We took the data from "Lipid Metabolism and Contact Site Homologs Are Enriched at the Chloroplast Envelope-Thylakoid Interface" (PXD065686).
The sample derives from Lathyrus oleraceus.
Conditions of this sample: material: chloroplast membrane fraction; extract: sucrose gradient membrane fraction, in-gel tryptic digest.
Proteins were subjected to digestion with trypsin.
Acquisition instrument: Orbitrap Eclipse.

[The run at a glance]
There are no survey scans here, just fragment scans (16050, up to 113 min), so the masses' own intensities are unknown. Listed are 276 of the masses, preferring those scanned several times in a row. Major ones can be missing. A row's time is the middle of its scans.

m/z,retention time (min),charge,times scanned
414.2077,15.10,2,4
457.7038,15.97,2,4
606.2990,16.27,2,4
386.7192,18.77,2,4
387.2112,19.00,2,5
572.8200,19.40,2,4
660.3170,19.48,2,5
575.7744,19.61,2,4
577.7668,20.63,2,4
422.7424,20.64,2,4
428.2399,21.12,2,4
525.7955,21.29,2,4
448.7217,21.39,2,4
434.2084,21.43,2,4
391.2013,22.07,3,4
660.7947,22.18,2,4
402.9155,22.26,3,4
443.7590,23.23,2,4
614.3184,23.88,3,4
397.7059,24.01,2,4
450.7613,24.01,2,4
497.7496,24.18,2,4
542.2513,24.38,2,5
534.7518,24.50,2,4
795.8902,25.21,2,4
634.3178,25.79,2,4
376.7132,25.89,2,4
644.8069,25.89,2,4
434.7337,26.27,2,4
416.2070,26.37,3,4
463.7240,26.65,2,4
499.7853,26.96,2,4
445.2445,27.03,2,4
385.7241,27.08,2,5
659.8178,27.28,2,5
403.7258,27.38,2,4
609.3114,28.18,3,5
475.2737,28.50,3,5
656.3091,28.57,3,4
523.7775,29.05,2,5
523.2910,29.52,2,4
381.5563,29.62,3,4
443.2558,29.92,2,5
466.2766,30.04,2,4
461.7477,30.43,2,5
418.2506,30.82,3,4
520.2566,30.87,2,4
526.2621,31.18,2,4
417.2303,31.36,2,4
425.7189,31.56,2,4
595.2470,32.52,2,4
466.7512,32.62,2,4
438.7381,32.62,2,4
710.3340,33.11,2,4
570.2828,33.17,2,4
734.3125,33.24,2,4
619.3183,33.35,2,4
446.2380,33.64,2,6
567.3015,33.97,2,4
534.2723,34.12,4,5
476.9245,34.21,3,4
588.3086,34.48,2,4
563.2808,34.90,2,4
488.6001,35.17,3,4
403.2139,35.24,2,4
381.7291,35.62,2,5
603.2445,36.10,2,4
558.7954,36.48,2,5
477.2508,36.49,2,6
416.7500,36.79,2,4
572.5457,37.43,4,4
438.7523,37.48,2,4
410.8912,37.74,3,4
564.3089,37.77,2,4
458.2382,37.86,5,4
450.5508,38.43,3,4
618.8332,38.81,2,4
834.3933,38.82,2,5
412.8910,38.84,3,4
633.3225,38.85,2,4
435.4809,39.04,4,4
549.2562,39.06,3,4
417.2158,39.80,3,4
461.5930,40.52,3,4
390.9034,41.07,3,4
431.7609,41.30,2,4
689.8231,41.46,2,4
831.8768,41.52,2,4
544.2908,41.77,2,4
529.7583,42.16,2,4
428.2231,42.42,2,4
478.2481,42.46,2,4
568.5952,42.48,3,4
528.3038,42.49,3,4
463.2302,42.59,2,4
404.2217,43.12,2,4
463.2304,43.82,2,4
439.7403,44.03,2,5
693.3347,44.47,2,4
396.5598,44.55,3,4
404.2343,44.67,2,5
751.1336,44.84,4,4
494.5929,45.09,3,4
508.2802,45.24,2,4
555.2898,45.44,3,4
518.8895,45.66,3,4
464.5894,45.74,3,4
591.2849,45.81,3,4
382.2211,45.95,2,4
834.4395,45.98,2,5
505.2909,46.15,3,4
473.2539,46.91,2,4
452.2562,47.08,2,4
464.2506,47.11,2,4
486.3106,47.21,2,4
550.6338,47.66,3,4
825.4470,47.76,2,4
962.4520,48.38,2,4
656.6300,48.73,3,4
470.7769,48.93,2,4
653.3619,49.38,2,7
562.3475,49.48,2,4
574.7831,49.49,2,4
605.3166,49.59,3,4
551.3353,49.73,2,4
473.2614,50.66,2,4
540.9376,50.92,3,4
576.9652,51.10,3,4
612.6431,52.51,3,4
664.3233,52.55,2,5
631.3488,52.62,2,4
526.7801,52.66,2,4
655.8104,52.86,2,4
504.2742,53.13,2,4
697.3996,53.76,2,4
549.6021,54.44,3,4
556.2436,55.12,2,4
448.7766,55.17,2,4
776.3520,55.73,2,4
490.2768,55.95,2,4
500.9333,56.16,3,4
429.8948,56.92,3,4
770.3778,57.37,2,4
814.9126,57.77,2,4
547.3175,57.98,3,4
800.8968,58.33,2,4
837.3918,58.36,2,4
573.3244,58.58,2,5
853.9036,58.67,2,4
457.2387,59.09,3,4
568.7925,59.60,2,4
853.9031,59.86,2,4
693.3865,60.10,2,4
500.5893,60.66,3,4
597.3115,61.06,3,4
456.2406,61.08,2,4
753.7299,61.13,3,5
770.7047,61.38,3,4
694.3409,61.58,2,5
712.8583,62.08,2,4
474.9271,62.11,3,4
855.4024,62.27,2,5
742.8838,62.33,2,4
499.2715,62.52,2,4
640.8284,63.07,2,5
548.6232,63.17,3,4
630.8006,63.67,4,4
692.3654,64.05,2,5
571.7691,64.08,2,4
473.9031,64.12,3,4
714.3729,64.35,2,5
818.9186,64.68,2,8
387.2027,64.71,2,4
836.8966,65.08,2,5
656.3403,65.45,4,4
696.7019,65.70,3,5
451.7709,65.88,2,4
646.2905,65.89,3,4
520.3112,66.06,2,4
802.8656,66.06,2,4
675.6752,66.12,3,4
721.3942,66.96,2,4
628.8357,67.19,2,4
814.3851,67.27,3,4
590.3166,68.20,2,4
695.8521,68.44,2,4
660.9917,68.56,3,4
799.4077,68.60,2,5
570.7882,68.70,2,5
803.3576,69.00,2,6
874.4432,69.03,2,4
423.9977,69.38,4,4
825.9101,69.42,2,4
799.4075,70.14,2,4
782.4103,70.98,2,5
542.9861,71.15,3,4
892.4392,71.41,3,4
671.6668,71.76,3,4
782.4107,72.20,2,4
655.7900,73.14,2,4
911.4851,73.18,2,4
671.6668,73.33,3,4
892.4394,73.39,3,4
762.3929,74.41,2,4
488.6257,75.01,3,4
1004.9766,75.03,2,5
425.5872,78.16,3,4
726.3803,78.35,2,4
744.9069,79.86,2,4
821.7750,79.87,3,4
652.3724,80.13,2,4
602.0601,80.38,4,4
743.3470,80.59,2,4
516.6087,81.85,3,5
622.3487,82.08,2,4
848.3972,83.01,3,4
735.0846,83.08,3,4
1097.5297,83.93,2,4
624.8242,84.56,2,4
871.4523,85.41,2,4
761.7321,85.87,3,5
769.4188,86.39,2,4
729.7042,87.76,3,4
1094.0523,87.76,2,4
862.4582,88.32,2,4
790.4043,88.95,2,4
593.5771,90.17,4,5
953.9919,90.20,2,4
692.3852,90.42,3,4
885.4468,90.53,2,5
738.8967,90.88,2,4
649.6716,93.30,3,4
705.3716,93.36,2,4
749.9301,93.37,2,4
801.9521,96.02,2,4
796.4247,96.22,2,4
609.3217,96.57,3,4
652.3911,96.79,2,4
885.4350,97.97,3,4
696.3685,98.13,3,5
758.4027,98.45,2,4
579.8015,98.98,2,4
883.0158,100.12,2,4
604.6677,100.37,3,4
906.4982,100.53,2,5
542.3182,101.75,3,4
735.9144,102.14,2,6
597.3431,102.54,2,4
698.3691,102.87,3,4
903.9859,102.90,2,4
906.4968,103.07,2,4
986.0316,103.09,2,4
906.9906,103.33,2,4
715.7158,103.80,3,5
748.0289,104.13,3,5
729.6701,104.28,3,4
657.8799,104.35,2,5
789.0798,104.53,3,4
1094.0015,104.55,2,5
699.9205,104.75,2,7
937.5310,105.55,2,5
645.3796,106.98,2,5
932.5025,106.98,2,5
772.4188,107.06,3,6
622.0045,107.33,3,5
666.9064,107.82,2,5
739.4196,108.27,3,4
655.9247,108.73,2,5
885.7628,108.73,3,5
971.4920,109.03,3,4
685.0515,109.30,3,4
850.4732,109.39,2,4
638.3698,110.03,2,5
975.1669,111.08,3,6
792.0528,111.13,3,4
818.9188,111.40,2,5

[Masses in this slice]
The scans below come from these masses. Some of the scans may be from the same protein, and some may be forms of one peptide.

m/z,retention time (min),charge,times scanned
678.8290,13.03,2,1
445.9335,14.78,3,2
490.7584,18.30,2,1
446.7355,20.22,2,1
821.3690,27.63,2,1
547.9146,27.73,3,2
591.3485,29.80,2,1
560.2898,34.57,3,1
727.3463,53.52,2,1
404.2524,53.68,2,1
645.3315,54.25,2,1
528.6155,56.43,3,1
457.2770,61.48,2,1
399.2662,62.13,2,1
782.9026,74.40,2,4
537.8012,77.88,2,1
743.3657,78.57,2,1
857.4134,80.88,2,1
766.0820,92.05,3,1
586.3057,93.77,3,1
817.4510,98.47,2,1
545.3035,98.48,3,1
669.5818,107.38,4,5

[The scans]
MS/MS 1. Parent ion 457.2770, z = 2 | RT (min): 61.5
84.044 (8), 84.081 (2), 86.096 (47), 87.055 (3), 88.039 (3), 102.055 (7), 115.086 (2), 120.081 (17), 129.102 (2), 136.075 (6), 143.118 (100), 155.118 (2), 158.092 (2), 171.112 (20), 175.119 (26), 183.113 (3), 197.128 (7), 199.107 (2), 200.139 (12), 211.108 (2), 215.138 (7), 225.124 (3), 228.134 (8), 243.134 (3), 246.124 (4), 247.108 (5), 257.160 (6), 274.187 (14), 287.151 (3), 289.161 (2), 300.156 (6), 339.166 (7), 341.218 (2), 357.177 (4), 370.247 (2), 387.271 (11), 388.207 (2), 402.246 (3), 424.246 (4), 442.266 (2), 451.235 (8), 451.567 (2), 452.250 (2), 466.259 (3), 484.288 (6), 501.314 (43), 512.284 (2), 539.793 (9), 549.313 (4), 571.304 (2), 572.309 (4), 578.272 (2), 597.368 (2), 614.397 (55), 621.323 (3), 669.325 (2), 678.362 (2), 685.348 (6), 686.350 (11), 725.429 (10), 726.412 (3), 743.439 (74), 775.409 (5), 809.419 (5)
Assignment: GLELNIVR
Chance of being right: 0.99
Ion assignments: 84.044 = immonium E-H2O, 86.096 = immonium L/I, 87.055 = immonium N, 102.055 = immonium E, 143.118 = a2, 158.092 = y1-NH3, 171.112 = b2, 175.119 = y1, 200.139 = int(LN-CO), 215.138 = int(LE-CO), 225.124 = int(LE-H2O), 228.134 = int(LN), 243.134 = int(LE), 257.160 = y2-NH3, 274.187 = y2, 300.156 = b3, 339.166 = int(ELN-H2O), 341.218 = int(LNI), 357.177 = int(ELN), 370.247 = y3-NH3, 387.271 = y3, 484.288 = y4-NH3, 501.314 = y4, 597.368 = y5-NH3, 614.397 = y5, 725.429 = y6-H2O, 726.412 = y6-NH3, 743.439 = y6

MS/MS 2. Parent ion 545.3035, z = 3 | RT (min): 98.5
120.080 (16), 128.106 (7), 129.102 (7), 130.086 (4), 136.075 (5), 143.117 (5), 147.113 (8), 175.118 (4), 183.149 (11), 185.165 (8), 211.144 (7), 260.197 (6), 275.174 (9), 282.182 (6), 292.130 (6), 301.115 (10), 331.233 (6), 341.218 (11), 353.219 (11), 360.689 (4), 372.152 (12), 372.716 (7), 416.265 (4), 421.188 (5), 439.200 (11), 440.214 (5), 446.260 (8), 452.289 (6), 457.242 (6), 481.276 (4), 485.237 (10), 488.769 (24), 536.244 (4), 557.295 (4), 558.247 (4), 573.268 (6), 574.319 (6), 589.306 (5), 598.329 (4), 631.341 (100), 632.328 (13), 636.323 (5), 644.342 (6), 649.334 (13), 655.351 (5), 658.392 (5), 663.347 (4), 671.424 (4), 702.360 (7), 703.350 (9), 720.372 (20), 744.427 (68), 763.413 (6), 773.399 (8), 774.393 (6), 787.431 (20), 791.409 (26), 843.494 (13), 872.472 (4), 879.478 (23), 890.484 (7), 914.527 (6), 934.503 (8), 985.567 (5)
Assignment: QYFPLAAVIGQDAIK
Chance of being right: 0.99
Ion assignments: 120.080 = immonium F, 129.102 = y1-H2O, 130.086 = y1-NH3, 136.075 = immonium Y, 147.113 = y1, 183.149 = int(PL-CO), 211.144 = int(PL), 260.197 = y2, 282.182 = int(PLA), 292.130 = b2, 301.115 = int(GQD), 331.233 = y3, 341.218 = int(AVIG), 353.219 = int(PLAA), 372.152 = int(GQDA), 372.716 = y7++, 421.188 = b3-H2O, 439.200 = b3, 446.260 = y4, 452.289 = int(PLAAV), 536.244 = b4, 557.295 = y5-NH3, 574.319 = y5, 631.341 = y6, 649.334 = b5, 702.360 = b6-H2O, 703.350 = b6-NH3, 720.372 = b6, 744.427 = y7, 763.413 = a7, 773.399 = b7-H2O, 791.409 = b7, 843.494 = y8, 872.472 = b8-H2O, 890.484 = b8, 914.527 = y9, 985.567 = y10

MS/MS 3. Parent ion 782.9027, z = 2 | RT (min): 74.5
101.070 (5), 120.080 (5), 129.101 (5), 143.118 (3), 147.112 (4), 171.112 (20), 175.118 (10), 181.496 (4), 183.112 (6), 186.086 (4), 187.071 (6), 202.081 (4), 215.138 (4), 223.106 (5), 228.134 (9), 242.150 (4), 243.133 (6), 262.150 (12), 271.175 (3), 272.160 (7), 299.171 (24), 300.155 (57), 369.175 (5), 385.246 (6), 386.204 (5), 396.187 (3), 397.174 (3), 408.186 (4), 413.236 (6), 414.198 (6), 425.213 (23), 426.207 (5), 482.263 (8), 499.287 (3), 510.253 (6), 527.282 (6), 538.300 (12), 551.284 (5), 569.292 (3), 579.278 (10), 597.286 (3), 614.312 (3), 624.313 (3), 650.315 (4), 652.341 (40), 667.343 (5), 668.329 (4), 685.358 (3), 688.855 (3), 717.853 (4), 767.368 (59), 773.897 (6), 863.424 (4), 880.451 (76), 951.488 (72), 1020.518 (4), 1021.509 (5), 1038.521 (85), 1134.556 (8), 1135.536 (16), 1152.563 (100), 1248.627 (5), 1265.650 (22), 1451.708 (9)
Assignment: IGQ(deam)LNSAIDNIYSR
Chance of being right: 0.99
Ion assignments: 143.118 = a2, 171.112 = b2, 175.118 = y1, 187.071 = int(GQ(deam)), 202.081 = int(NS), 215.138 = int(Q(deam)L-CO), 228.134 = int(LN), 243.133 = int(Q(deam)L), 262.150 = y2, 272.160 = a3, 300.155 = b3, 385.246 = a4, 386.204 = int(LNSA), 408.186 = y3-NH3, 413.236 = b4, 414.198 = int(GQ(deam)LN), 425.213 = y3, 499.287 = a5, 510.253 = b5-NH3, 527.282 = b5, 538.300 = y4, 597.286 = b6-NH3, 614.312 = b6, 652.341 = y5, 667.343 = b7-H2O, 668.329 = b7-NH3, 685.358 = b7, 717.853 = y13-NH3++, 767.368 = y6, 773.897 = prec-H2O++, 863.424 = y7-NH3, 880.451 = y7, 951.488 = y8, 1020.518 = y9-H2O, 1038.521 = y9, 1134.556 = y10-H2O, 1135.536 = y10-NH3, 1152.563 = y10, 1248.627 = y11-NH3, 1265.650 = y11, 1451.708 = y13

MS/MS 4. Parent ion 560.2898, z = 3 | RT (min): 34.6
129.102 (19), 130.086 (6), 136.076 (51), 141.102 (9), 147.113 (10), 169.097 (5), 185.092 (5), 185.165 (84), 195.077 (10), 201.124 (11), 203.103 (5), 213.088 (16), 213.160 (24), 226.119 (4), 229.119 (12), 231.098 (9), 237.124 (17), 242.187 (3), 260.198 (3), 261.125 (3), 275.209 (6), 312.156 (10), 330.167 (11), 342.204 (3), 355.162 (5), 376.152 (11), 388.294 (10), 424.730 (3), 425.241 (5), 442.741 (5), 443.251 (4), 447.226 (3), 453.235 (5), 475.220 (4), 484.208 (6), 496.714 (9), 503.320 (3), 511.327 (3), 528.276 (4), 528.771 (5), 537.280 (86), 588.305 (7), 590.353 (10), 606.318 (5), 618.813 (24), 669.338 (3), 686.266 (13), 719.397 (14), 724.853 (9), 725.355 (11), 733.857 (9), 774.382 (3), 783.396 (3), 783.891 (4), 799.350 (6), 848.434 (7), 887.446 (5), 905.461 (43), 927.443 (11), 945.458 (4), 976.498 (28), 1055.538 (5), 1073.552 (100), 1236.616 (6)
Assignment: IVETYPAGEESDLKK
Chance of being right: 0.99
Ion assignments: 129.102 = y1-H2O, 130.086 = y1-NH3, 136.076 = immonium Y, 141.102 = int(PA-CO), 147.113 = y1, 169.097 = int(PA), 185.165 = a2, 201.124 = int(VE-CO), 203.103 = int(ET-CO), 213.088 = int(ET-H2O), 213.160 = b2, 226.119 = int(PAG), 229.119 = int(VE), 231.098 = int(ET), 242.187 = int(LK), 261.125 = int(YP), 275.209 = y2, 312.156 = int(VET-H2O), 330.167 = int(VET), 342.204 = b3, 355.162 = int(PAGE), 388.294 = y3, 425.241 = b4-H2O, 443.251 = b4, 453.235 = y8++, 484.208 = int(PAGEE), 503.320 = y4, 528.276 = y10-H2O++, 528.771 = y10-NH3++, 537.280 = y10++, 588.305 = b5-H2O, 590.353 = y5, 606.318 = b5, 618.813 = y11++, 669.338 = y12++, 719.397 = y6, 724.853 = y13-H2O++, 725.355 = y13-H2O++ 13C, 733.857 = y13++, 774.382 = y14-H2O++, 783.396 = y14++, 783.891 = y14++ 13C, 848.434 = y7, 887.446 = y8-H2O, 905.461 = y8, 976.498 = y9, 1055.538 = y10-H2O, 1073.552 = y10, 1236.616 = y11

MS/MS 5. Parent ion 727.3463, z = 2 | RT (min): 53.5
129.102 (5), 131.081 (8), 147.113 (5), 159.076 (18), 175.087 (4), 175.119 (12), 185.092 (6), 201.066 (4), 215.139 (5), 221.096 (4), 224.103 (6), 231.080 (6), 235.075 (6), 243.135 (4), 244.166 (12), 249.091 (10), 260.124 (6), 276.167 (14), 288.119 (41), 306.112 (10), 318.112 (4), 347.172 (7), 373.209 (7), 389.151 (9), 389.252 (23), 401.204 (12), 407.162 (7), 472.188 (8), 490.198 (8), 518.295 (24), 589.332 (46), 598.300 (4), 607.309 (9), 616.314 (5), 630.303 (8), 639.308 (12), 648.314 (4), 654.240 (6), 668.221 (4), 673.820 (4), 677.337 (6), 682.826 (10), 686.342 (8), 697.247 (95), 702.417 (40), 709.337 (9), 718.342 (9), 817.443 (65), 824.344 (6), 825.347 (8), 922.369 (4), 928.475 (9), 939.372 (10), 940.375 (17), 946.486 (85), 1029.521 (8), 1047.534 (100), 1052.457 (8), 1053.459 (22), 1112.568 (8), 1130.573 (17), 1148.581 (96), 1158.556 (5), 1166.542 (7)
Assignment: ASM(ox)TTEDLAELTR
Chance of being right: 0.99
Ion assignments: 131.081 = a2, 159.076 = b2, 175.119 = y1, 215.139 = int(LT), 221.096 = int(M(ox)T-CO), 231.080 = int(M(ox)T-H2O), 235.075 = int(SM(ox)), 243.135 = int(EL), 249.091 = int(M(ox)T), 276.167 = y2, 306.112 = b3, 389.151 = b4-H2O, 389.252 = y3, 407.162 = b4, 490.198 = b5-H2O, 518.295 = y4, 589.332 = y5, 616.314 = y11-CH4SO++, 639.308 = y11-H2O++, 648.314 = y11++, 682.826 = y12-H2O++, 702.417 = y6, 718.342 = prec-H2O++, 817.443 = y7, 928.475 = y8-H2O, 946.486 = y8, 1029.521 = y9-H2O, 1047.534 = y9, 1130.573 = y10-H2O, 1148.581 = y10

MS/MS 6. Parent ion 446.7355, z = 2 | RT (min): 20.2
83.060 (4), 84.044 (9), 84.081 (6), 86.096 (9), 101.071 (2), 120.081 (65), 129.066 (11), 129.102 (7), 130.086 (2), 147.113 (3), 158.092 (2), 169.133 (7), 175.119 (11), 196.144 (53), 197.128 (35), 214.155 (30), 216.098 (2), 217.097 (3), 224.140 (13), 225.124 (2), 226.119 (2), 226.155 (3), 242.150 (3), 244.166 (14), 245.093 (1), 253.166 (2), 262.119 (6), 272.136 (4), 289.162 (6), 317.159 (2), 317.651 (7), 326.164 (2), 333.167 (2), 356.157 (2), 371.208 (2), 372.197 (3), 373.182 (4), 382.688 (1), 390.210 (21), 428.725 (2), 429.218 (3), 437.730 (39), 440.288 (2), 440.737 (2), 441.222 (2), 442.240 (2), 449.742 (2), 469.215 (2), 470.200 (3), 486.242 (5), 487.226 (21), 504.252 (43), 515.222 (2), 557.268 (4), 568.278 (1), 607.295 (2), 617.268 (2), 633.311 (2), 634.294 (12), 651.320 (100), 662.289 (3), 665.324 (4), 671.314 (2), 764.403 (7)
Assignment: QIFNTNR
Chance of being right: 0.99
Ion assignments: 84.044 = immonium Q-NH3, 86.096 = immonium L/I, 101.071 = a1, 120.081 = immonium F, 158.092 = y1-NH3, 175.119 = y1, 214.155 = a2, 216.098 = int(NT), 224.140 = b2-H2O, 225.124 = b2-NH3, 242.150 = b2, 262.119 = int(FN), 272.136 = y2-NH3, 289.162 = y2, 317.159 = y5-H2O++, 317.651 = y5-NH3++, 326.164 = y5++, 371.208 = b3-H2O, 372.197 = y3-H2O, 373.182 = y3-NH3, 390.210 = y3, 437.730 = prec-H2O++, 486.242 = y4-H2O, 487.226 = y4-NH3, 504.252 = y4, 633.311 = y5-H2O, 634.294 = y5-NH3, 651.320 = y5, 764.403 = y6

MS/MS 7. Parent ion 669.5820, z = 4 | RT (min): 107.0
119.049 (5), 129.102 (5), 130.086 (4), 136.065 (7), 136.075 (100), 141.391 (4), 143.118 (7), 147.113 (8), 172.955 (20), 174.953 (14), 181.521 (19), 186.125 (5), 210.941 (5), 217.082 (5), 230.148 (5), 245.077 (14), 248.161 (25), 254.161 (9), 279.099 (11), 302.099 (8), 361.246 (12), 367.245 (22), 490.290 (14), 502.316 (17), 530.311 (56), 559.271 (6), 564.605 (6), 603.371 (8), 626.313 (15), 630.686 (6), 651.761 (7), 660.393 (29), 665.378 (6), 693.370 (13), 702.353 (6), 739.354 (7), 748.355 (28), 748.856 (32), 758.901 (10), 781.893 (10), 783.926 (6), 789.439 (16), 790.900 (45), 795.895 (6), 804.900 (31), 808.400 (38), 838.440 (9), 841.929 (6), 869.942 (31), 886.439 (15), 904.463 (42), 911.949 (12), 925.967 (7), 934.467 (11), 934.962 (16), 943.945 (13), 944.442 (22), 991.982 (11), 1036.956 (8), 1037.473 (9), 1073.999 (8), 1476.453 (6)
Assignment: RPIYYDEGTRPM(ox)LYDEGLEITK
Chance of being right: 0.99
Ion assignments: 129.102 = y1-H2O, 130.086 = y1-NH3, 136.075 = immonium Y, 147.113 = y1, 217.082 = int(DE-CO), 230.148 = y2-H2O, 245.077 = int(DE), 248.161 = y2, 254.161 = b2, 279.099 = int(YD), 302.099 = int(DEG), 361.246 = y3, 367.245 = b3, 490.290 = y4, 502.316 = a4, 530.311 = b4, 603.371 = y5, 626.313 = b10++, 660.393 = y6, 665.378 = a5, 693.370 = b5, 739.354 = b12-H2O++, 748.355 = b12++, 748.856 = b12++ 13C, 781.893 = y13-H2O++, 789.439 = y7, 790.900 = y13++, 795.895 = b13-H2O++, 804.900 = b13++, 808.400 = b6, 869.942 = y15++, 886.439 = b14++, 904.463 = y8, 934.467 = y16++, 934.962 = y16++ 13C, 943.945 = b15++, 944.442 = b15++ 13C, 991.982 = y17++

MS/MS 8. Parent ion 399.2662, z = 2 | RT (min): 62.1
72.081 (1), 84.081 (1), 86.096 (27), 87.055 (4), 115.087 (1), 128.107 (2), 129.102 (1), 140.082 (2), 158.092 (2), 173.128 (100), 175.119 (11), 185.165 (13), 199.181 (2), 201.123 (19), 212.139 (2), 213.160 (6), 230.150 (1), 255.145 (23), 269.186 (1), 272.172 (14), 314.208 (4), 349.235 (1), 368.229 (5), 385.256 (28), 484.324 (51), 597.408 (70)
Assignment: SLLVLPR
Chance of being right: 0.99
Ion assignments: 72.081 = immonium V, 86.096 = immonium L/I, 158.092 = y1-NH3, 173.128 = a2, 175.119 = y1, 185.165 = int(LV-CO), 201.123 = b2, 213.160 = int(LV), 255.145 = y2-NH3, 272.172 = y2, 314.208 = b3, 368.229 = y3-NH3, 385.256 = y3, 484.324 = y4, 597.408 = y5

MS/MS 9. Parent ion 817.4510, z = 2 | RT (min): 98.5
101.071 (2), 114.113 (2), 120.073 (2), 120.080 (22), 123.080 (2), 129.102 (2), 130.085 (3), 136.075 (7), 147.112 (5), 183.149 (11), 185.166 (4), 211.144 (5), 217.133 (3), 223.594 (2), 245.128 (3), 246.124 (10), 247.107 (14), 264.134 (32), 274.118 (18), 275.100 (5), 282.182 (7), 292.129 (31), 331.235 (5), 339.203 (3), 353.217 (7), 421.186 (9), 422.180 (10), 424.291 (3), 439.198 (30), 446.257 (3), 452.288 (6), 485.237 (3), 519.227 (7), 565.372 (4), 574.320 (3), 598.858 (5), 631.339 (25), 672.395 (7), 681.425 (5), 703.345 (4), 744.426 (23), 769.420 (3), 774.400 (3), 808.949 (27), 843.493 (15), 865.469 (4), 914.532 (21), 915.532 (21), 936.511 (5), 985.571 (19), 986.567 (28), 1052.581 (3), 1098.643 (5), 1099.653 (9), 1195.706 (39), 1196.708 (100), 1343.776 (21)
The same neutral mass as scan 2, in a different charge state and at about the same time. The peaks in common include scan 2's y3, y4, y5, y6, y7, y8, y9 and y10.
Assignment: QYFPLAAVIGQDAIK
Chance of being right: 0.99
Ion assignments: 101.071 = a1, 120.080 = immonium F, 129.102 = y1-H2O, 130.085 = y1-NH3, 136.075 = immonium Y, 147.112 = y1, 183.149 = int(PL-CO), 211.144 = int(PL), 217.133 = int(FP-CO), 245.128 = int(FP), 264.134 = a2, 274.118 = b2-H2O, 275.100 = b2-NH3, 282.182 = int(PLA), 292.129 = b2, 331.235 = y3, 353.217 = int(PLAA), 421.186 = b3-H2O, 439.198 = b3, 446.257 = y4, 452.288 = int(PLAAV), 519.227 = b4-NH3, 565.372 = int(PLAAVI), 574.320 = y5, 631.339 = y6, 703.345 = b6-NH3, 744.426 = y7, 808.949 = prec-NH3++, 843.493 = y8, 914.532 = y9, 915.532 = y9 13C, 985.571 = y10, 1098.643 = y11, 1195.706 = y12

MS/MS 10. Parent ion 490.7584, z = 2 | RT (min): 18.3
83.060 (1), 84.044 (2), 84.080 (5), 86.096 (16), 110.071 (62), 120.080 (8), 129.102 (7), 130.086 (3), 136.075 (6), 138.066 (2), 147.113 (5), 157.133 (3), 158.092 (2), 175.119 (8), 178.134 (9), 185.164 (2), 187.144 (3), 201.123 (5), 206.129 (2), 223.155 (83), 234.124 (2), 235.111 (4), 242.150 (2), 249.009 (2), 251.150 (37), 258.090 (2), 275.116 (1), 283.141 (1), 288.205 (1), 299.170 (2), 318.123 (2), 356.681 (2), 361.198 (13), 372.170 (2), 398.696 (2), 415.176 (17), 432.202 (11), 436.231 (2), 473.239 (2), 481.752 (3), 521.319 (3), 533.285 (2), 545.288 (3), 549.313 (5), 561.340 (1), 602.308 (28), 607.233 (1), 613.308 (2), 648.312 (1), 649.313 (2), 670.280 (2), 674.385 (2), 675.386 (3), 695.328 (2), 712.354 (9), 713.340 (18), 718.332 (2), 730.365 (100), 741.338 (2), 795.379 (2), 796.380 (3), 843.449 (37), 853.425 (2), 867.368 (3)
Assignment: HIQGLPC(cam)R
Chance of being right: 0.99
Ion assignments: 84.044 = immonium Q-NH3, 86.096 = immonium L/I, 110.071 = immonium H, 158.092 = y1-NH3, 175.119 = y1, 223.155 = a2, 242.150 = int(IQ), 251.150 = b2, 258.090 = int(PC(cam)), 299.170 = int(IQG), 318.123 = y2-NH3, 361.198 = b3-H2O, 415.176 = y3-NH3, 432.202 = y3, 436.231 = b4, 481.752 = prec-H2O++, 521.319 = a5, 545.288 = y4, 549.313 = b5, 602.308 = y5, 713.340 = y6-NH3, 730.365 = y6, 843.449 = y7

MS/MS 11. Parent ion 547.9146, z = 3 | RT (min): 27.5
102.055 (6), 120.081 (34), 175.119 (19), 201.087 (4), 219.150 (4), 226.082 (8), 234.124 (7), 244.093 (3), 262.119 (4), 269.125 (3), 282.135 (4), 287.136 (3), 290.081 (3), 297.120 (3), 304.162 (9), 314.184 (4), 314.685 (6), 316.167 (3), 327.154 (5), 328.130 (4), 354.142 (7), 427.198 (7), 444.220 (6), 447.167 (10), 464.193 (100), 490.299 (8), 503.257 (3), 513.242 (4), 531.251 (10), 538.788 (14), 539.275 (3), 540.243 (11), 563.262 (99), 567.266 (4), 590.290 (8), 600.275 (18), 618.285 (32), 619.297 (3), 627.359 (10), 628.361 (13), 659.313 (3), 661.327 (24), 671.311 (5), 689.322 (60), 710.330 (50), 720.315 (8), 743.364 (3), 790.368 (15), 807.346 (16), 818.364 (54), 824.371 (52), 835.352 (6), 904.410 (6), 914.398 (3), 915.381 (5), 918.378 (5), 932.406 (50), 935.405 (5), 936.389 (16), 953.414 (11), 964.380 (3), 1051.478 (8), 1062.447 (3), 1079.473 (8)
Assignment: GRETSSAENFVC(cam)ER
Chance of being right: 0.99
Ion assignments: 102.055 = immonium E, 120.081 = immonium F, 175.119 = y1, 201.087 = int(AE), 226.082 = int(EN-H2O), 234.124 = int(NF-CO), 244.093 = int(EN), 262.119 = int(NF), 282.135 = y4++, 287.136 = y2-NH3, 290.081 = int(C(cam)E), 304.162 = y2, 427.198 = b4-NH3, 444.220 = b4, 447.167 = y3-NH3, 464.193 = y3, 503.257 = a5, 513.242 = b5-H2O, 531.251 = b5, 540.243 = b10++, 563.262 = y4, 590.290 = a6, 600.275 = b6-H2O, 618.285 = b6, 661.327 = a7, 671.311 = b7-H2O, 689.322 = b7, 710.330 = y5, 790.368 = a8, 807.346 = y6-NH3, 818.364 = b8, 824.371 = y6, 904.410 = a9, 914.398 = b9-H2O, 915.381 = b9-NH3, 932.406 = b9, 935.405 = y7-H2O, 936.389 = y7-NH3, 953.414 = y7, 1051.478 = a10, 1062.447 = b10-NH3, 1079.473 = b10

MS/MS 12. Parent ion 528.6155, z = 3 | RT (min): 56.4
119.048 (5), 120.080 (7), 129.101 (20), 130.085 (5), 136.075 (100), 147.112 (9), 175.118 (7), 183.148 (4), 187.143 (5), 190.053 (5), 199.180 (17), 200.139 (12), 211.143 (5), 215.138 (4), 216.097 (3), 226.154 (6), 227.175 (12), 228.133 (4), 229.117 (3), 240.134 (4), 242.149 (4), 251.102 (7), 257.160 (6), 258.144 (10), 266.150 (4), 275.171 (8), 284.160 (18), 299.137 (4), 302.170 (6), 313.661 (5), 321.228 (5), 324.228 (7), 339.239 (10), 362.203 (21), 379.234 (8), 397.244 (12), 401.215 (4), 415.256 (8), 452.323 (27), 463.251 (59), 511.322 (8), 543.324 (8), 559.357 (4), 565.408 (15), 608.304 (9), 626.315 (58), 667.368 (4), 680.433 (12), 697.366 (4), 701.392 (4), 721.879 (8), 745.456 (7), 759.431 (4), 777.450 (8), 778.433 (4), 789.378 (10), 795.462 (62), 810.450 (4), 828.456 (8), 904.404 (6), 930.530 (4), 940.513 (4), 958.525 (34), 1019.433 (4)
Assignment: KPLLLDDYYTSQK
Chance of being right: 0.99
Ion assignments: 129.101 = y1-H2O, 130.085 = y1-NH3, 136.075 = immonium Y, 147.112 = y1, 183.148 = int(PL-CO), 199.180 = int(LL-CO), 211.143 = int(PL), 216.097 = int(SQ), 226.154 = b2, 227.175 = int(LL), 229.117 = int(LD), 257.160 = y2-H2O, 258.144 = y2-NH3, 275.171 = y2, 313.661 = y5++, 321.228 = b3-H2O, 324.228 = int(PLL), 339.239 = b3, 362.203 = y3, 452.323 = b4, 463.251 = y4, 565.408 = b5, 608.304 = y5-H2O, 626.315 = y5, 667.368 = int(PLLLDD), 680.433 = b6, 777.450 = b7-H2O, 778.433 = b7-NH3, 789.378 = y6, 795.462 = b7, 904.404 = y7, 930.530 = a8, 940.513 = b8-H2O, 958.525 = b8, 1019.433 = y8

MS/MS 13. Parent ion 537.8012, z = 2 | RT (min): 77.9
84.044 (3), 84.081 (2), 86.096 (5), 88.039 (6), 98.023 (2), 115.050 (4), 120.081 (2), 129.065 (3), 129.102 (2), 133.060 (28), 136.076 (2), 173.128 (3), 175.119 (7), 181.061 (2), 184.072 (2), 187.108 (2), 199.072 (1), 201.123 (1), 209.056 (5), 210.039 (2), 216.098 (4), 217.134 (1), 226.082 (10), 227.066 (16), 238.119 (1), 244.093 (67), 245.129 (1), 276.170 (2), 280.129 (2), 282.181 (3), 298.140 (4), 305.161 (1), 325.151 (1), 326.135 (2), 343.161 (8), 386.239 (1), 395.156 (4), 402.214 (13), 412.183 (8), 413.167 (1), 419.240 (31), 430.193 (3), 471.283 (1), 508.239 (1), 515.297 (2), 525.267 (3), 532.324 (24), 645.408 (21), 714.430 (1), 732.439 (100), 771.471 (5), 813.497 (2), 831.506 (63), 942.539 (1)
Assignment: DQVSIIPFR
Chance of being right: 0.99
Ion assignments: 84.044 = immonium Q-NH3, 86.096 = immonium L/I, 88.039 = a1, 120.081 = immonium F, 173.128 = int(SI-CO), 175.119 = y1, 187.108 = int(VS), 201.123 = int(SI), 216.098 = a2, 217.134 = int(PF-CO), 226.082 = b2-H2O, 227.066 = b2-NH3, 244.093 = b2, 245.129 = int(PF), 305.161 = y2-NH3, 325.151 = b3-H2O, 326.135 = b3-NH3, 343.161 = b3, 402.214 = y3-NH3, 412.183 = b4-H2O, 413.167 = b4-NH3, 419.240 = y3, 430.193 = b4, 471.283 = y8-H2O++, 515.297 = y4-NH3, 525.267 = b5-H2O, 532.324 = y4, 645.408 = y5, 714.430 = y6-H2O, 732.439 = y6, 813.497 = y7-H2O, 831.506 = y7, 942.539 = y8-NH3

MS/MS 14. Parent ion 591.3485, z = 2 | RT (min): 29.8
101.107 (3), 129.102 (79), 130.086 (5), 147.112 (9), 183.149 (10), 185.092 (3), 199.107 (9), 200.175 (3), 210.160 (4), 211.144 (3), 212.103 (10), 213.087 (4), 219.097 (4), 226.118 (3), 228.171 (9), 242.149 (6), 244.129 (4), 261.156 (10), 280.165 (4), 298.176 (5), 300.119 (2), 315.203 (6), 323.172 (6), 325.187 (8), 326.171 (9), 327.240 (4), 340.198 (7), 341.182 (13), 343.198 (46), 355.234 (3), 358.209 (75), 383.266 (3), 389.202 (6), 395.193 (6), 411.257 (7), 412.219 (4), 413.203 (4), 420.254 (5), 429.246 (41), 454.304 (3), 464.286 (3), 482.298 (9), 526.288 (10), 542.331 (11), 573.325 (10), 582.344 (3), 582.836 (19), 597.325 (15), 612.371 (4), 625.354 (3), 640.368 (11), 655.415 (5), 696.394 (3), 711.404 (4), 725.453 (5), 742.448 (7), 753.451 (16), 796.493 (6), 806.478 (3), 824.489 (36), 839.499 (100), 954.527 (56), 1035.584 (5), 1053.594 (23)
Assignment: KVDPSLIAPNK
Chance of being right: 0.99
Ion assignments: 101.107 = a1, 129.102 = y1-H2O, 130.086 = y1-NH3, 147.112 = y1, 185.092 = int(PS), 200.175 = a2, 210.160 = b2-H2O, 211.144 = b2-NH3, 212.103 = int(PN), 213.087 = int(DP), 228.171 = b2, 244.129 = y2-NH3, 261.156 = y2, 280.165 = int(PSL-H2O), 298.176 = int(PSL), 300.119 = int(DPS), 315.203 = a3, 325.187 = b3-H2O, 326.171 = b3-NH3, 340.198 = y3-H2O, 341.182 = y3-NH3, 343.198 = b3, 358.209 = y3, 412.219 = y4-NH3, 413.203 = int(DPSL), 420.254 = y8++, 429.246 = y4, 482.298 = int(PSLIA), 542.331 = y5, 582.344 = prec-H2O++, 582.836 = prec-NH3++, 612.371 = a6, 640.368 = b6, 655.415 = y6, 725.453 = a7, 742.448 = y7, 753.451 = b7, 796.493 = a8, 806.478 = b8-H2O, 824.489 = b8, 839.499 = y8, 954.527 = y9, 1035.584 = b10, 1053.594 = y10

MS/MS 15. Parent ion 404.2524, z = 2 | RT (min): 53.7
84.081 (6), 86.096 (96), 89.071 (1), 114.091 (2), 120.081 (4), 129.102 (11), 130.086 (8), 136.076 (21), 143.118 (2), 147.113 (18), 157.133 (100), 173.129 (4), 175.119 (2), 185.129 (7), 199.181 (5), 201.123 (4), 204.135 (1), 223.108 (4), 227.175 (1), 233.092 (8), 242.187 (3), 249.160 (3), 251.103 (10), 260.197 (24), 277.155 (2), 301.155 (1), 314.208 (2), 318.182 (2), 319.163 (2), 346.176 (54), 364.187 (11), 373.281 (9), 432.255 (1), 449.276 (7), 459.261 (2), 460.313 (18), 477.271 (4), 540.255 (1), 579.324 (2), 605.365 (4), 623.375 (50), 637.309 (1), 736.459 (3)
Assignment: AIYSLIK
Chance of being right: 0.99
Ion assignments: 84.081 = immonium K-NH3, 86.096 = immonium L/I, 129.102 = y1-H2O, 130.086 = y1-NH3, 136.076 = immonium Y, 147.113 = y1, 157.133 = a2, 173.129 = int(SL-CO), 185.129 = b2, 199.181 = int(LI-CO), 201.123 = int(SL), 223.108 = int(YS-CO), 227.175 = int(LI), 233.092 = int(YS-H2O), 242.187 = y2-H2O, 249.160 = int(IY-CO), 251.103 = int(YS), 260.197 = y2, 277.155 = int(IY), 314.208 = int(SLI), 346.176 = int(IYS-H2O), 364.187 = int(IYS), 373.281 = y3, 460.313 = y4, 477.271 = int(IYSL), 605.365 = y5-H2O, 623.375 = y5, 736.459 = y6

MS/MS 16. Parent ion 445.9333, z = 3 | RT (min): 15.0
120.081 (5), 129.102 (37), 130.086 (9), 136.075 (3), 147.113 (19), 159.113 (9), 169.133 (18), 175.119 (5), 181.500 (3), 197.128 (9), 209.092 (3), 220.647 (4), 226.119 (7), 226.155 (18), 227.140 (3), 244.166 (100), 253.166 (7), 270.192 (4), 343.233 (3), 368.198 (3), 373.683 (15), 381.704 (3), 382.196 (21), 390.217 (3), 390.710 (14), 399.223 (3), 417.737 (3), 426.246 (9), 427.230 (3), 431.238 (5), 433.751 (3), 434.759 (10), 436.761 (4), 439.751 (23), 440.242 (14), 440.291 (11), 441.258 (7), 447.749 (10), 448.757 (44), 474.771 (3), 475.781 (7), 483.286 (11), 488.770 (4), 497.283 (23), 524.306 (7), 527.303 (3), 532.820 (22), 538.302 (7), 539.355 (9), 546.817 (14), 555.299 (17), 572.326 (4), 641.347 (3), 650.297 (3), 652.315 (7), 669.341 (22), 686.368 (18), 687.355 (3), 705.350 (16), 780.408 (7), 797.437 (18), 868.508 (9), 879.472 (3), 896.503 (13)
Assignment: LRGNNNKVPVPK
Chance of being right: 0.99
Ion assignments: 129.102 = y1-H2O, 130.086 = y1-NH3, 147.113 = y1, 169.133 = int(VP-CO), 197.128 = int(VP), 220.647 = y4++, 226.155 = y2-H2O, 227.140 = y2-NH3, 244.166 = y2, 253.166 = b2-NH3, 270.192 = b2, 343.233 = y3, 390.217 = b7-H2O++, 390.710 = b7-NH3++, 399.223 = b7++, 439.751 = b8-H2O++, 440.242 = b8-NH3++, 440.291 = y4, 441.258 = b4, 448.757 = b8++, 488.770 = b9-NH3++, 497.283 = b9++, 527.303 = a5, 538.302 = b10-NH3++, 539.355 = y5, 546.817 = b10++, 555.299 = b5, 641.347 = a6, 652.315 = b6-NH3, 669.341 = b6, 780.408 = b7-NH3, 797.437 = b7, 868.508 = a8, 879.472 = b8-NH3, 896.503 = b8

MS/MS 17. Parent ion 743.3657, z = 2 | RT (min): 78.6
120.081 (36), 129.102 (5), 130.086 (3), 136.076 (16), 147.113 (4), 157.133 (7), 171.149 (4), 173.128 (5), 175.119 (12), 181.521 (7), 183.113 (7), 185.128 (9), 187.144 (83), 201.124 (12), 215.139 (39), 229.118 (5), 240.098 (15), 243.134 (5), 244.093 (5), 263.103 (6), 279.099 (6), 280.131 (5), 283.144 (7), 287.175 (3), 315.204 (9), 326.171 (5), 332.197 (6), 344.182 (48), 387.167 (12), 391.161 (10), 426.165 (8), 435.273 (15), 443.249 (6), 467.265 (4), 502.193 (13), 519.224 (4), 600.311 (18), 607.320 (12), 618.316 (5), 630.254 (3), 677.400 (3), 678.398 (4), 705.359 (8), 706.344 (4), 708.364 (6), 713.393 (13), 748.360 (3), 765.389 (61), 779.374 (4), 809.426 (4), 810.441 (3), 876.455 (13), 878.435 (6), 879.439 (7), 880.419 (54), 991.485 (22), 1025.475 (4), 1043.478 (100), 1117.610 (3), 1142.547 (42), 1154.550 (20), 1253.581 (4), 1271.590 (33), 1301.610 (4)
Assignment: TLEVYDGTGDFLR
Chance of being right: 0.99
Ion assignments: 120.081 = immonium F, 136.076 = immonium Y, 175.119 = y1, 187.144 = a2, 201.124 = int(EV-CO), 215.139 = b2, 229.118 = int(EV), 243.134 = int(LE), 263.103 = int(DF), 279.099 = int(YD), 326.171 = b3-H2O, 344.182 = b3, 435.273 = y3, 443.249 = b4, 607.320 = y5, 708.364 = y6, 748.360 = y7-NH3, 765.389 = y7, 880.419 = y8, 1025.475 = y9-H2O, 1043.478 = y9, 1142.547 = y10, 1253.581 = y11-H2O, 1271.590 = y11

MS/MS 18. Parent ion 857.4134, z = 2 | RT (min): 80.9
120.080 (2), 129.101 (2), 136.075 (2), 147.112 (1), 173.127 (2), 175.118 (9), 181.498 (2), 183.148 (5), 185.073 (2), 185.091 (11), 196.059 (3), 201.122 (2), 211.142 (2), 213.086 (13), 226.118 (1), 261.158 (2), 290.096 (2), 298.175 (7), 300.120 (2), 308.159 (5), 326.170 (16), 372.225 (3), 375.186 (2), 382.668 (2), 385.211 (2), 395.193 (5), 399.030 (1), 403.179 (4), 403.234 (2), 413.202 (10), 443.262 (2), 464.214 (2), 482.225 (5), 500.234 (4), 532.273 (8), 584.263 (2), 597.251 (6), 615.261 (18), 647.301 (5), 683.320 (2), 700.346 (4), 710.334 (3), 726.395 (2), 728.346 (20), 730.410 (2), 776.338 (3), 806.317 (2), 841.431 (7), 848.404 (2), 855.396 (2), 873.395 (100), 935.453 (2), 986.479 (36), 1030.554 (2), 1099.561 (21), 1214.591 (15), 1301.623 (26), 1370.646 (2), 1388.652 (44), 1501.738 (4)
Assignment: DPISSDIIPEDELDR
Chance of being right: 0.99
Ion assignments: 173.127 = int(IS-CO), 175.118 = y1, 185.091 = a2, 201.122 = int(IS), 213.086 = b2, 290.096 = int(SSD), 298.175 = a3, 308.159 = b3-H2O, 326.170 = b3, 395.193 = b4-H2O, 403.179 = int(ISSD), 403.234 = y3, 413.202 = b4, 482.225 = b5-H2O, 500.234 = b5, 532.273 = y4, 597.251 = b6-H2O, 615.261 = b6, 647.301 = y5, 700.346 = a7, 710.334 = b7-H2O, 728.346 = b7, 776.338 = y6, 841.431 = b8, 848.404 = prec-H2O++, 873.395 = y7, 986.479 = y8, 1099.561 = y9, 1214.591 = y10, 1301.623 = y11, 1370.646 = y12-H2O, 1388.652 = y12, 1501.738 = y13

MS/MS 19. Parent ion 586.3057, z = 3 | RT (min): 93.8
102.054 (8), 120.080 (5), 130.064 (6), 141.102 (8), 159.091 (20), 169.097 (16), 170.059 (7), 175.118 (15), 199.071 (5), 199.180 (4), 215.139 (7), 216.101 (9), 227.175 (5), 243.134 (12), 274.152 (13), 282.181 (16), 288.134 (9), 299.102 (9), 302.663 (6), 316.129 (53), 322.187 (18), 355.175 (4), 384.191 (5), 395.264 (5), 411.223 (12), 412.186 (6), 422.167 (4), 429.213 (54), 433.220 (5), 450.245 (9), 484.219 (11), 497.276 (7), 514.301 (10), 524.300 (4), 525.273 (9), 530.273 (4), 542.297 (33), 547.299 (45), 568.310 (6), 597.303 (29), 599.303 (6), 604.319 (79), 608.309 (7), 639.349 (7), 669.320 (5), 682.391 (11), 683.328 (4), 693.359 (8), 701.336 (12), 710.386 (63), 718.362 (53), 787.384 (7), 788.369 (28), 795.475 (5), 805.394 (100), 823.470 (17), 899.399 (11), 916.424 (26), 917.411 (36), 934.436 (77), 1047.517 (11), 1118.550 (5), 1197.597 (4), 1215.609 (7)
Assignment: WEILPAIESNGPQFR
Chance of being right: 0.99
Ion assignments: 102.054 = immonium E, 120.080 = immonium F, 141.102 = int(PA-CO), 159.091 = immonium W, 169.097 = int(PA), 175.118 = y1, 199.180 = int(IL-CO), 215.139 = int(EI-CO), 227.175 = int(IL), 243.134 = int(EI), 274.152 = y4++, 282.181 = int(LPA), 288.134 = a2, 302.663 = y5++, 316.129 = b2, 322.187 = y2, 395.264 = int(ILPA), 411.223 = int(PAIE), 429.213 = b3, 433.220 = y3-NH3, 450.245 = y3, 514.301 = a4, 530.273 = y4-NH3, 542.297 = b4, 547.299 = y4, 599.303 = y11-H2O++, 604.319 = y5, 608.309 = y11++, 639.349 = b5, 682.391 = a6, 701.336 = y6-NH3, 710.386 = b6, 718.362 = y6, 787.384 = y7-H2O, 788.369 = y7-NH3, 795.475 = a7, 805.394 = y7, 823.470 = b7, 916.424 = y8-H2O, 917.411 = y8-NH3, 934.436 = y8, 1047.517 = y9, 1118.550 = y10, 1197.597 = y11-H2O, 1215.609 = y11

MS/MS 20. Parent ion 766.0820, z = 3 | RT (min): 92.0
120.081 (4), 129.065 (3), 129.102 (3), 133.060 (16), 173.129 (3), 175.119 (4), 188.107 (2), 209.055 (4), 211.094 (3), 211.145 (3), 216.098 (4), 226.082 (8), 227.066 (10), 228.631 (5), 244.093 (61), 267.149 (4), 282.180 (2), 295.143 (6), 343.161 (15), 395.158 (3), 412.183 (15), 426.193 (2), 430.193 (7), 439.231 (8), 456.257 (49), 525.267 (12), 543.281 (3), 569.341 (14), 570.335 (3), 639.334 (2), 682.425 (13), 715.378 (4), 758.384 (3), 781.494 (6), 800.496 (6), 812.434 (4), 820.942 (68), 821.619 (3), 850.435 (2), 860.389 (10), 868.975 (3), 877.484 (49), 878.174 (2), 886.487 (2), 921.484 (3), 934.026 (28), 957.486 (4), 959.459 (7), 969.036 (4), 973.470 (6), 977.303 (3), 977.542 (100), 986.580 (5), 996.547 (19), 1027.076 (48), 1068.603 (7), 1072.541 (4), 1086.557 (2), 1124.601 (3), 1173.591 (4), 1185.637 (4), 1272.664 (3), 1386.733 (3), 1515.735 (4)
Against scan 13, this peptide measures about 1221.64 Da heavier. Shared peaks include that scan's b2, b3, b4 and y1.
Assignment: DQVSIIPFRGDSAEVLLPPSR
Chance of being right: 0.99
Ion assignments: 120.081 = immonium F, 175.119 = y1, 211.145 = int(IP), 216.098 = a2, 226.082 = b2-H2O, 227.066 = b2-NH3, 228.631 = y4++, 244.093 = b2, 343.161 = b3, 412.183 = b4-H2O, 430.193 = b4, 439.231 = y4-NH3, 456.257 = y4, 525.267 = b5-H2O, 543.281 = b5, 569.341 = y5, 639.334 = b6-NH3, 682.425 = y6, 781.494 = y7, 812.434 = y15-NH3++, 820.942 = y15++, 868.975 = y16-NH3++, 877.484 = y16++, 934.026 = y17++, 969.036 = y18-NH3++, 977.542 = y18++, 1027.076 = y19++, 1068.603 = y10, 1515.735 = b14

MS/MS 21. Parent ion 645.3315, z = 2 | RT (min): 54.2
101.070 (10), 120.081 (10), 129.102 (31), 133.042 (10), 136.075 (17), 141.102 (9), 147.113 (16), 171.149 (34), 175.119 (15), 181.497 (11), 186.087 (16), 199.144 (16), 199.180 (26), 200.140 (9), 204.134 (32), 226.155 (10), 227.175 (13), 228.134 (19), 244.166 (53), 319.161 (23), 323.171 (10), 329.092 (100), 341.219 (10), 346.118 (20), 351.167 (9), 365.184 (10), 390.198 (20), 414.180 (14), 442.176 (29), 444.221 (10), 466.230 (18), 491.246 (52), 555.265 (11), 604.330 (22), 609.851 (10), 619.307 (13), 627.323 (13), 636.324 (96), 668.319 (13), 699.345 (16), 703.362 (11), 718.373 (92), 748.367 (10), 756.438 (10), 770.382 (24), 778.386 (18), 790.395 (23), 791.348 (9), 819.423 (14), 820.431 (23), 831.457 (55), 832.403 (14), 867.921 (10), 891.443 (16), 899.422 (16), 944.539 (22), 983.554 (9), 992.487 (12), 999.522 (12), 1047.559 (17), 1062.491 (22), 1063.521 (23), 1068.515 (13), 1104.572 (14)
Assignment: QGC(cam)LINITADGK
Chance of being right: 0.99
Ion assignments: 101.070 = a1, 129.102 = y1-H2O, 133.042 = immonium C(cam), 147.113 = y1, 186.087 = b2, 199.180 = int(LI-CO), 200.140 = int(IN-CO), 204.134 = y2, 227.175 = int(LI), 228.134 = int(IN), 319.161 = y3, 329.092 = b3-NH3, 341.219 = int(LIN), 346.118 = b3, 390.198 = y4, 442.176 = b4-NH3, 491.246 = y5, 555.265 = b5-NH3, 604.330 = y6, 636.324 = prec-H2O++, 668.319 = b6-H2O, 718.373 = y7, 831.457 = y8, 944.539 = y9, 1068.515 = b10-H2O, 1104.572 = y10

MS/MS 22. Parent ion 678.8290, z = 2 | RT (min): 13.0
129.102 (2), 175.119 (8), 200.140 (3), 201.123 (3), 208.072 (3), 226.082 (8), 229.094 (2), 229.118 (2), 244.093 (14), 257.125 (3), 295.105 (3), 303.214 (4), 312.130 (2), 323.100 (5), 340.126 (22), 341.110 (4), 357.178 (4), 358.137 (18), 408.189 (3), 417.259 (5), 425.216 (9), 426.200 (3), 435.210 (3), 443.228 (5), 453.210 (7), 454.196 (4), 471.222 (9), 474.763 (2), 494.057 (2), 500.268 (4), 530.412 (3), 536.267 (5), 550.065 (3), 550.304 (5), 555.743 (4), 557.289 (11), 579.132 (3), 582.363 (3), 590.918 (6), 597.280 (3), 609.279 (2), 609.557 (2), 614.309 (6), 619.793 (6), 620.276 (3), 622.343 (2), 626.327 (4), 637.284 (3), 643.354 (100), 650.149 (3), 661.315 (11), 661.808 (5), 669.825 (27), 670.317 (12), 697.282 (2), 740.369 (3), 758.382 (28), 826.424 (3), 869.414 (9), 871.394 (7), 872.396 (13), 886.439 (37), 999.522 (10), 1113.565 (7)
Assignment: ENNLQDPENKR
Chance of being right: 0.99
Ion assignments: 175.119 = y1, 226.082 = b2-H2O, 229.094 = int(NN), 244.093 = b2, 303.214 = y2, 340.126 = b3-H2O, 341.110 = b3-NH3, 357.178 = int(LQD), 358.137 = b3, 417.259 = y3, 435.210 = y7-NH3++, 443.228 = a4, 453.210 = b4-H2O, 454.196 = b4-NH3, 471.222 = b4, 500.268 = y8++, 557.289 = y9++, 614.309 = y10++, 626.327 = y5-NH3, 643.354 = y5, 669.825 = prec-H2O++, 670.317 = prec-NH3++, 697.282 = b6-NH3, 740.369 = y6-H2O, 758.382 = y6, 869.414 = y7-NH3, 886.439 = y7, 999.522 = y8, 1113.565 = y9

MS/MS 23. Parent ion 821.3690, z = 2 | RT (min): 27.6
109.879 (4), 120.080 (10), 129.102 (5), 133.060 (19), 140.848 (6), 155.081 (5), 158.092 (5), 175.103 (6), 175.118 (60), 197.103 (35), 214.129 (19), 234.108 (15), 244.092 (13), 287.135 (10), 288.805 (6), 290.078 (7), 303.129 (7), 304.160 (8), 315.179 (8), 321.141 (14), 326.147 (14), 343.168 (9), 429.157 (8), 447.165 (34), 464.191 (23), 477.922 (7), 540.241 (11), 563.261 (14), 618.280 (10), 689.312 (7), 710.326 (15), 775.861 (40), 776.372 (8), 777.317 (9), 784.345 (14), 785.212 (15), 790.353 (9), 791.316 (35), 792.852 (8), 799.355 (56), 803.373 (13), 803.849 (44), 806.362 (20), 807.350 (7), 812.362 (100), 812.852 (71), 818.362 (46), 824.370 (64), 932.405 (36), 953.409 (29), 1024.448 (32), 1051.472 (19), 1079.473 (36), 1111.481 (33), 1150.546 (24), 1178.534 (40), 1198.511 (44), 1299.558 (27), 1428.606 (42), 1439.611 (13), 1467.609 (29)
Same neutral mass as scan 11, in a different charge state and at about the same time. The peaks in common include scan 11's b10++, y1, y2, y3, y4, y5, y6 and y7.
Assignment: GRETSSAENFVC(cam)ER
Chance of being right: 0.99
Ion assignments: 120.080 = immonium F, 158.092 = y1-NH3, 175.118 = y1, 197.103 = b2-NH3, 214.129 = b2, 244.092 = int(EN), 287.135 = y2-NH3, 290.078 = int(C(cam)E), 304.160 = y2, 315.179 = a3, 326.147 = b3-NH3, 343.168 = b3, 447.165 = y3-NH3, 464.191 = y3, 540.241 = b10++, 563.261 = y4, 618.280 = b6, 689.312 = b7, 710.326 = y5, 784.345 = y13-NH3++, 792.852 = y13++, 806.362 = y6-H2O, 807.350 = y6-NH3, 812.362 = prec-H2O++, 812.852 = prec-NH3++, 818.362 = b8, 824.370 = y6, 932.405 = b9, 953.409 = y7, 1024.448 = y8, 1051.472 = a10, 1079.473 = b10, 1111.481 = y9, 1150.546 = a11, 1178.534 = b11, 1198.511 = y10, 1299.558 = y11, 1428.606 = y12, 1439.611 = a13, 1467.609 = b13

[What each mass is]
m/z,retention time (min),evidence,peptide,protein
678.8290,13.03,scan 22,ENNLQDPENKR,DM2 domain-containing protein (A0A9D5AYQ2)
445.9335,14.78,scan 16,LRGNNNKVPVPK,Uncharacterized protein (A0A9D5B7S8)
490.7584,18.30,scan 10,HIQGLPC(cam)R,Ribosomal 40S subunit protein S13 (A0A9D4WRP5)
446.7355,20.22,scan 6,QIFNTNR,ycf2
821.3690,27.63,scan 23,GRETSSAENFVC(cam)ER,Thionin-like protein (A0A9D4VUF7)
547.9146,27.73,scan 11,GRETSSAENFVC(cam)ER,Thionin-like protein (A0A9D4VUF7)
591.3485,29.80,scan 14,KVDPSLIAPNK,ycf2
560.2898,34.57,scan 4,IVETYPAGEESDLKK,Peptidase M16C associated domain-containing protein (A0A9D4XR61)
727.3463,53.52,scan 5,ASM(ox)TTEDLAELTR,Peptidase M16C associated domain-containing protein (A0A9D4XR61)
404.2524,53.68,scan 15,AIYSLIK,ycf2
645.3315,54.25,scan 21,QGC(cam)LINITADGK,Peptidase M16C associated domain-containing protein (A0A9D4XR61)
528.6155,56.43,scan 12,KPLLLDDYYTSQK,ycf2
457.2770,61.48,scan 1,GLELNIVR,Peroxisomal and mitochondrial division factor 2-like (A0A9D5B7B8)
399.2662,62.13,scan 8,SLLVLPR,ycf2
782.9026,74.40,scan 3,IGQ(deam)LNSAIDNIYSR,Uncharacterized protein (A0A9D5B7S8)
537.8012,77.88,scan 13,DQVSIIPFR,CHLD
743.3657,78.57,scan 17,TLEVYDGTGDFLR,Peptidase M16C associated domain-containing protein (A0A9D4XR61)
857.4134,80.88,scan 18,DPISSDIIPEDELDR,ycf2
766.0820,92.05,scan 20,DQVSIIPFRGDSAEVLLPPSR,CHLD
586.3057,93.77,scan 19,WEILPAIESNGPQFR,Allyl alcohol dehydrogenase-like protein (A0A9D4YIK9)
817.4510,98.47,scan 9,QYFPLAAVIGQDAIK,CHLD
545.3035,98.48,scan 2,QYFPLAAVIGQDAIK,CHLD
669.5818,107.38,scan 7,RPIYYDEGTRPM(ox)LYDEGLEITK,Uncharacterized protein (A0A9D5B7S8)

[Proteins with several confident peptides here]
- Scans 2, 9, 13 and 20: 3 peptides of Magnesium-chelatase subunit ChlD, chloroplastic (CHLD, O22437). These scans cover residues 75-89 and 586-606 of its 754 residues.
- Scans 3, 7 and 16: 3 peptides of Uncharacterized protein (KIW84_024496, A0A9D5B7S8). These scans cover residues 110-131 and 138-163 of its 172 residues.
- Scans 4, 5, 17 and 21: 4 peptides of Peptidase M16C associated domain-containing protein (KIW84_046508, A0A9D4XR61). These scans cover residues 352-366, 573-585, 825-836 and 950-962 of its 1065 residues.
- Scans 6, 8, 12, 14, 15 and 18: 6 peptides of Protein Ycf2 (ycf2, A0A0F6NGE9). These scans cover residues 293-299, 509-521, 1001-1007, 1248-1262, 1328-1338 and 1371-1377 of its 1822 residues.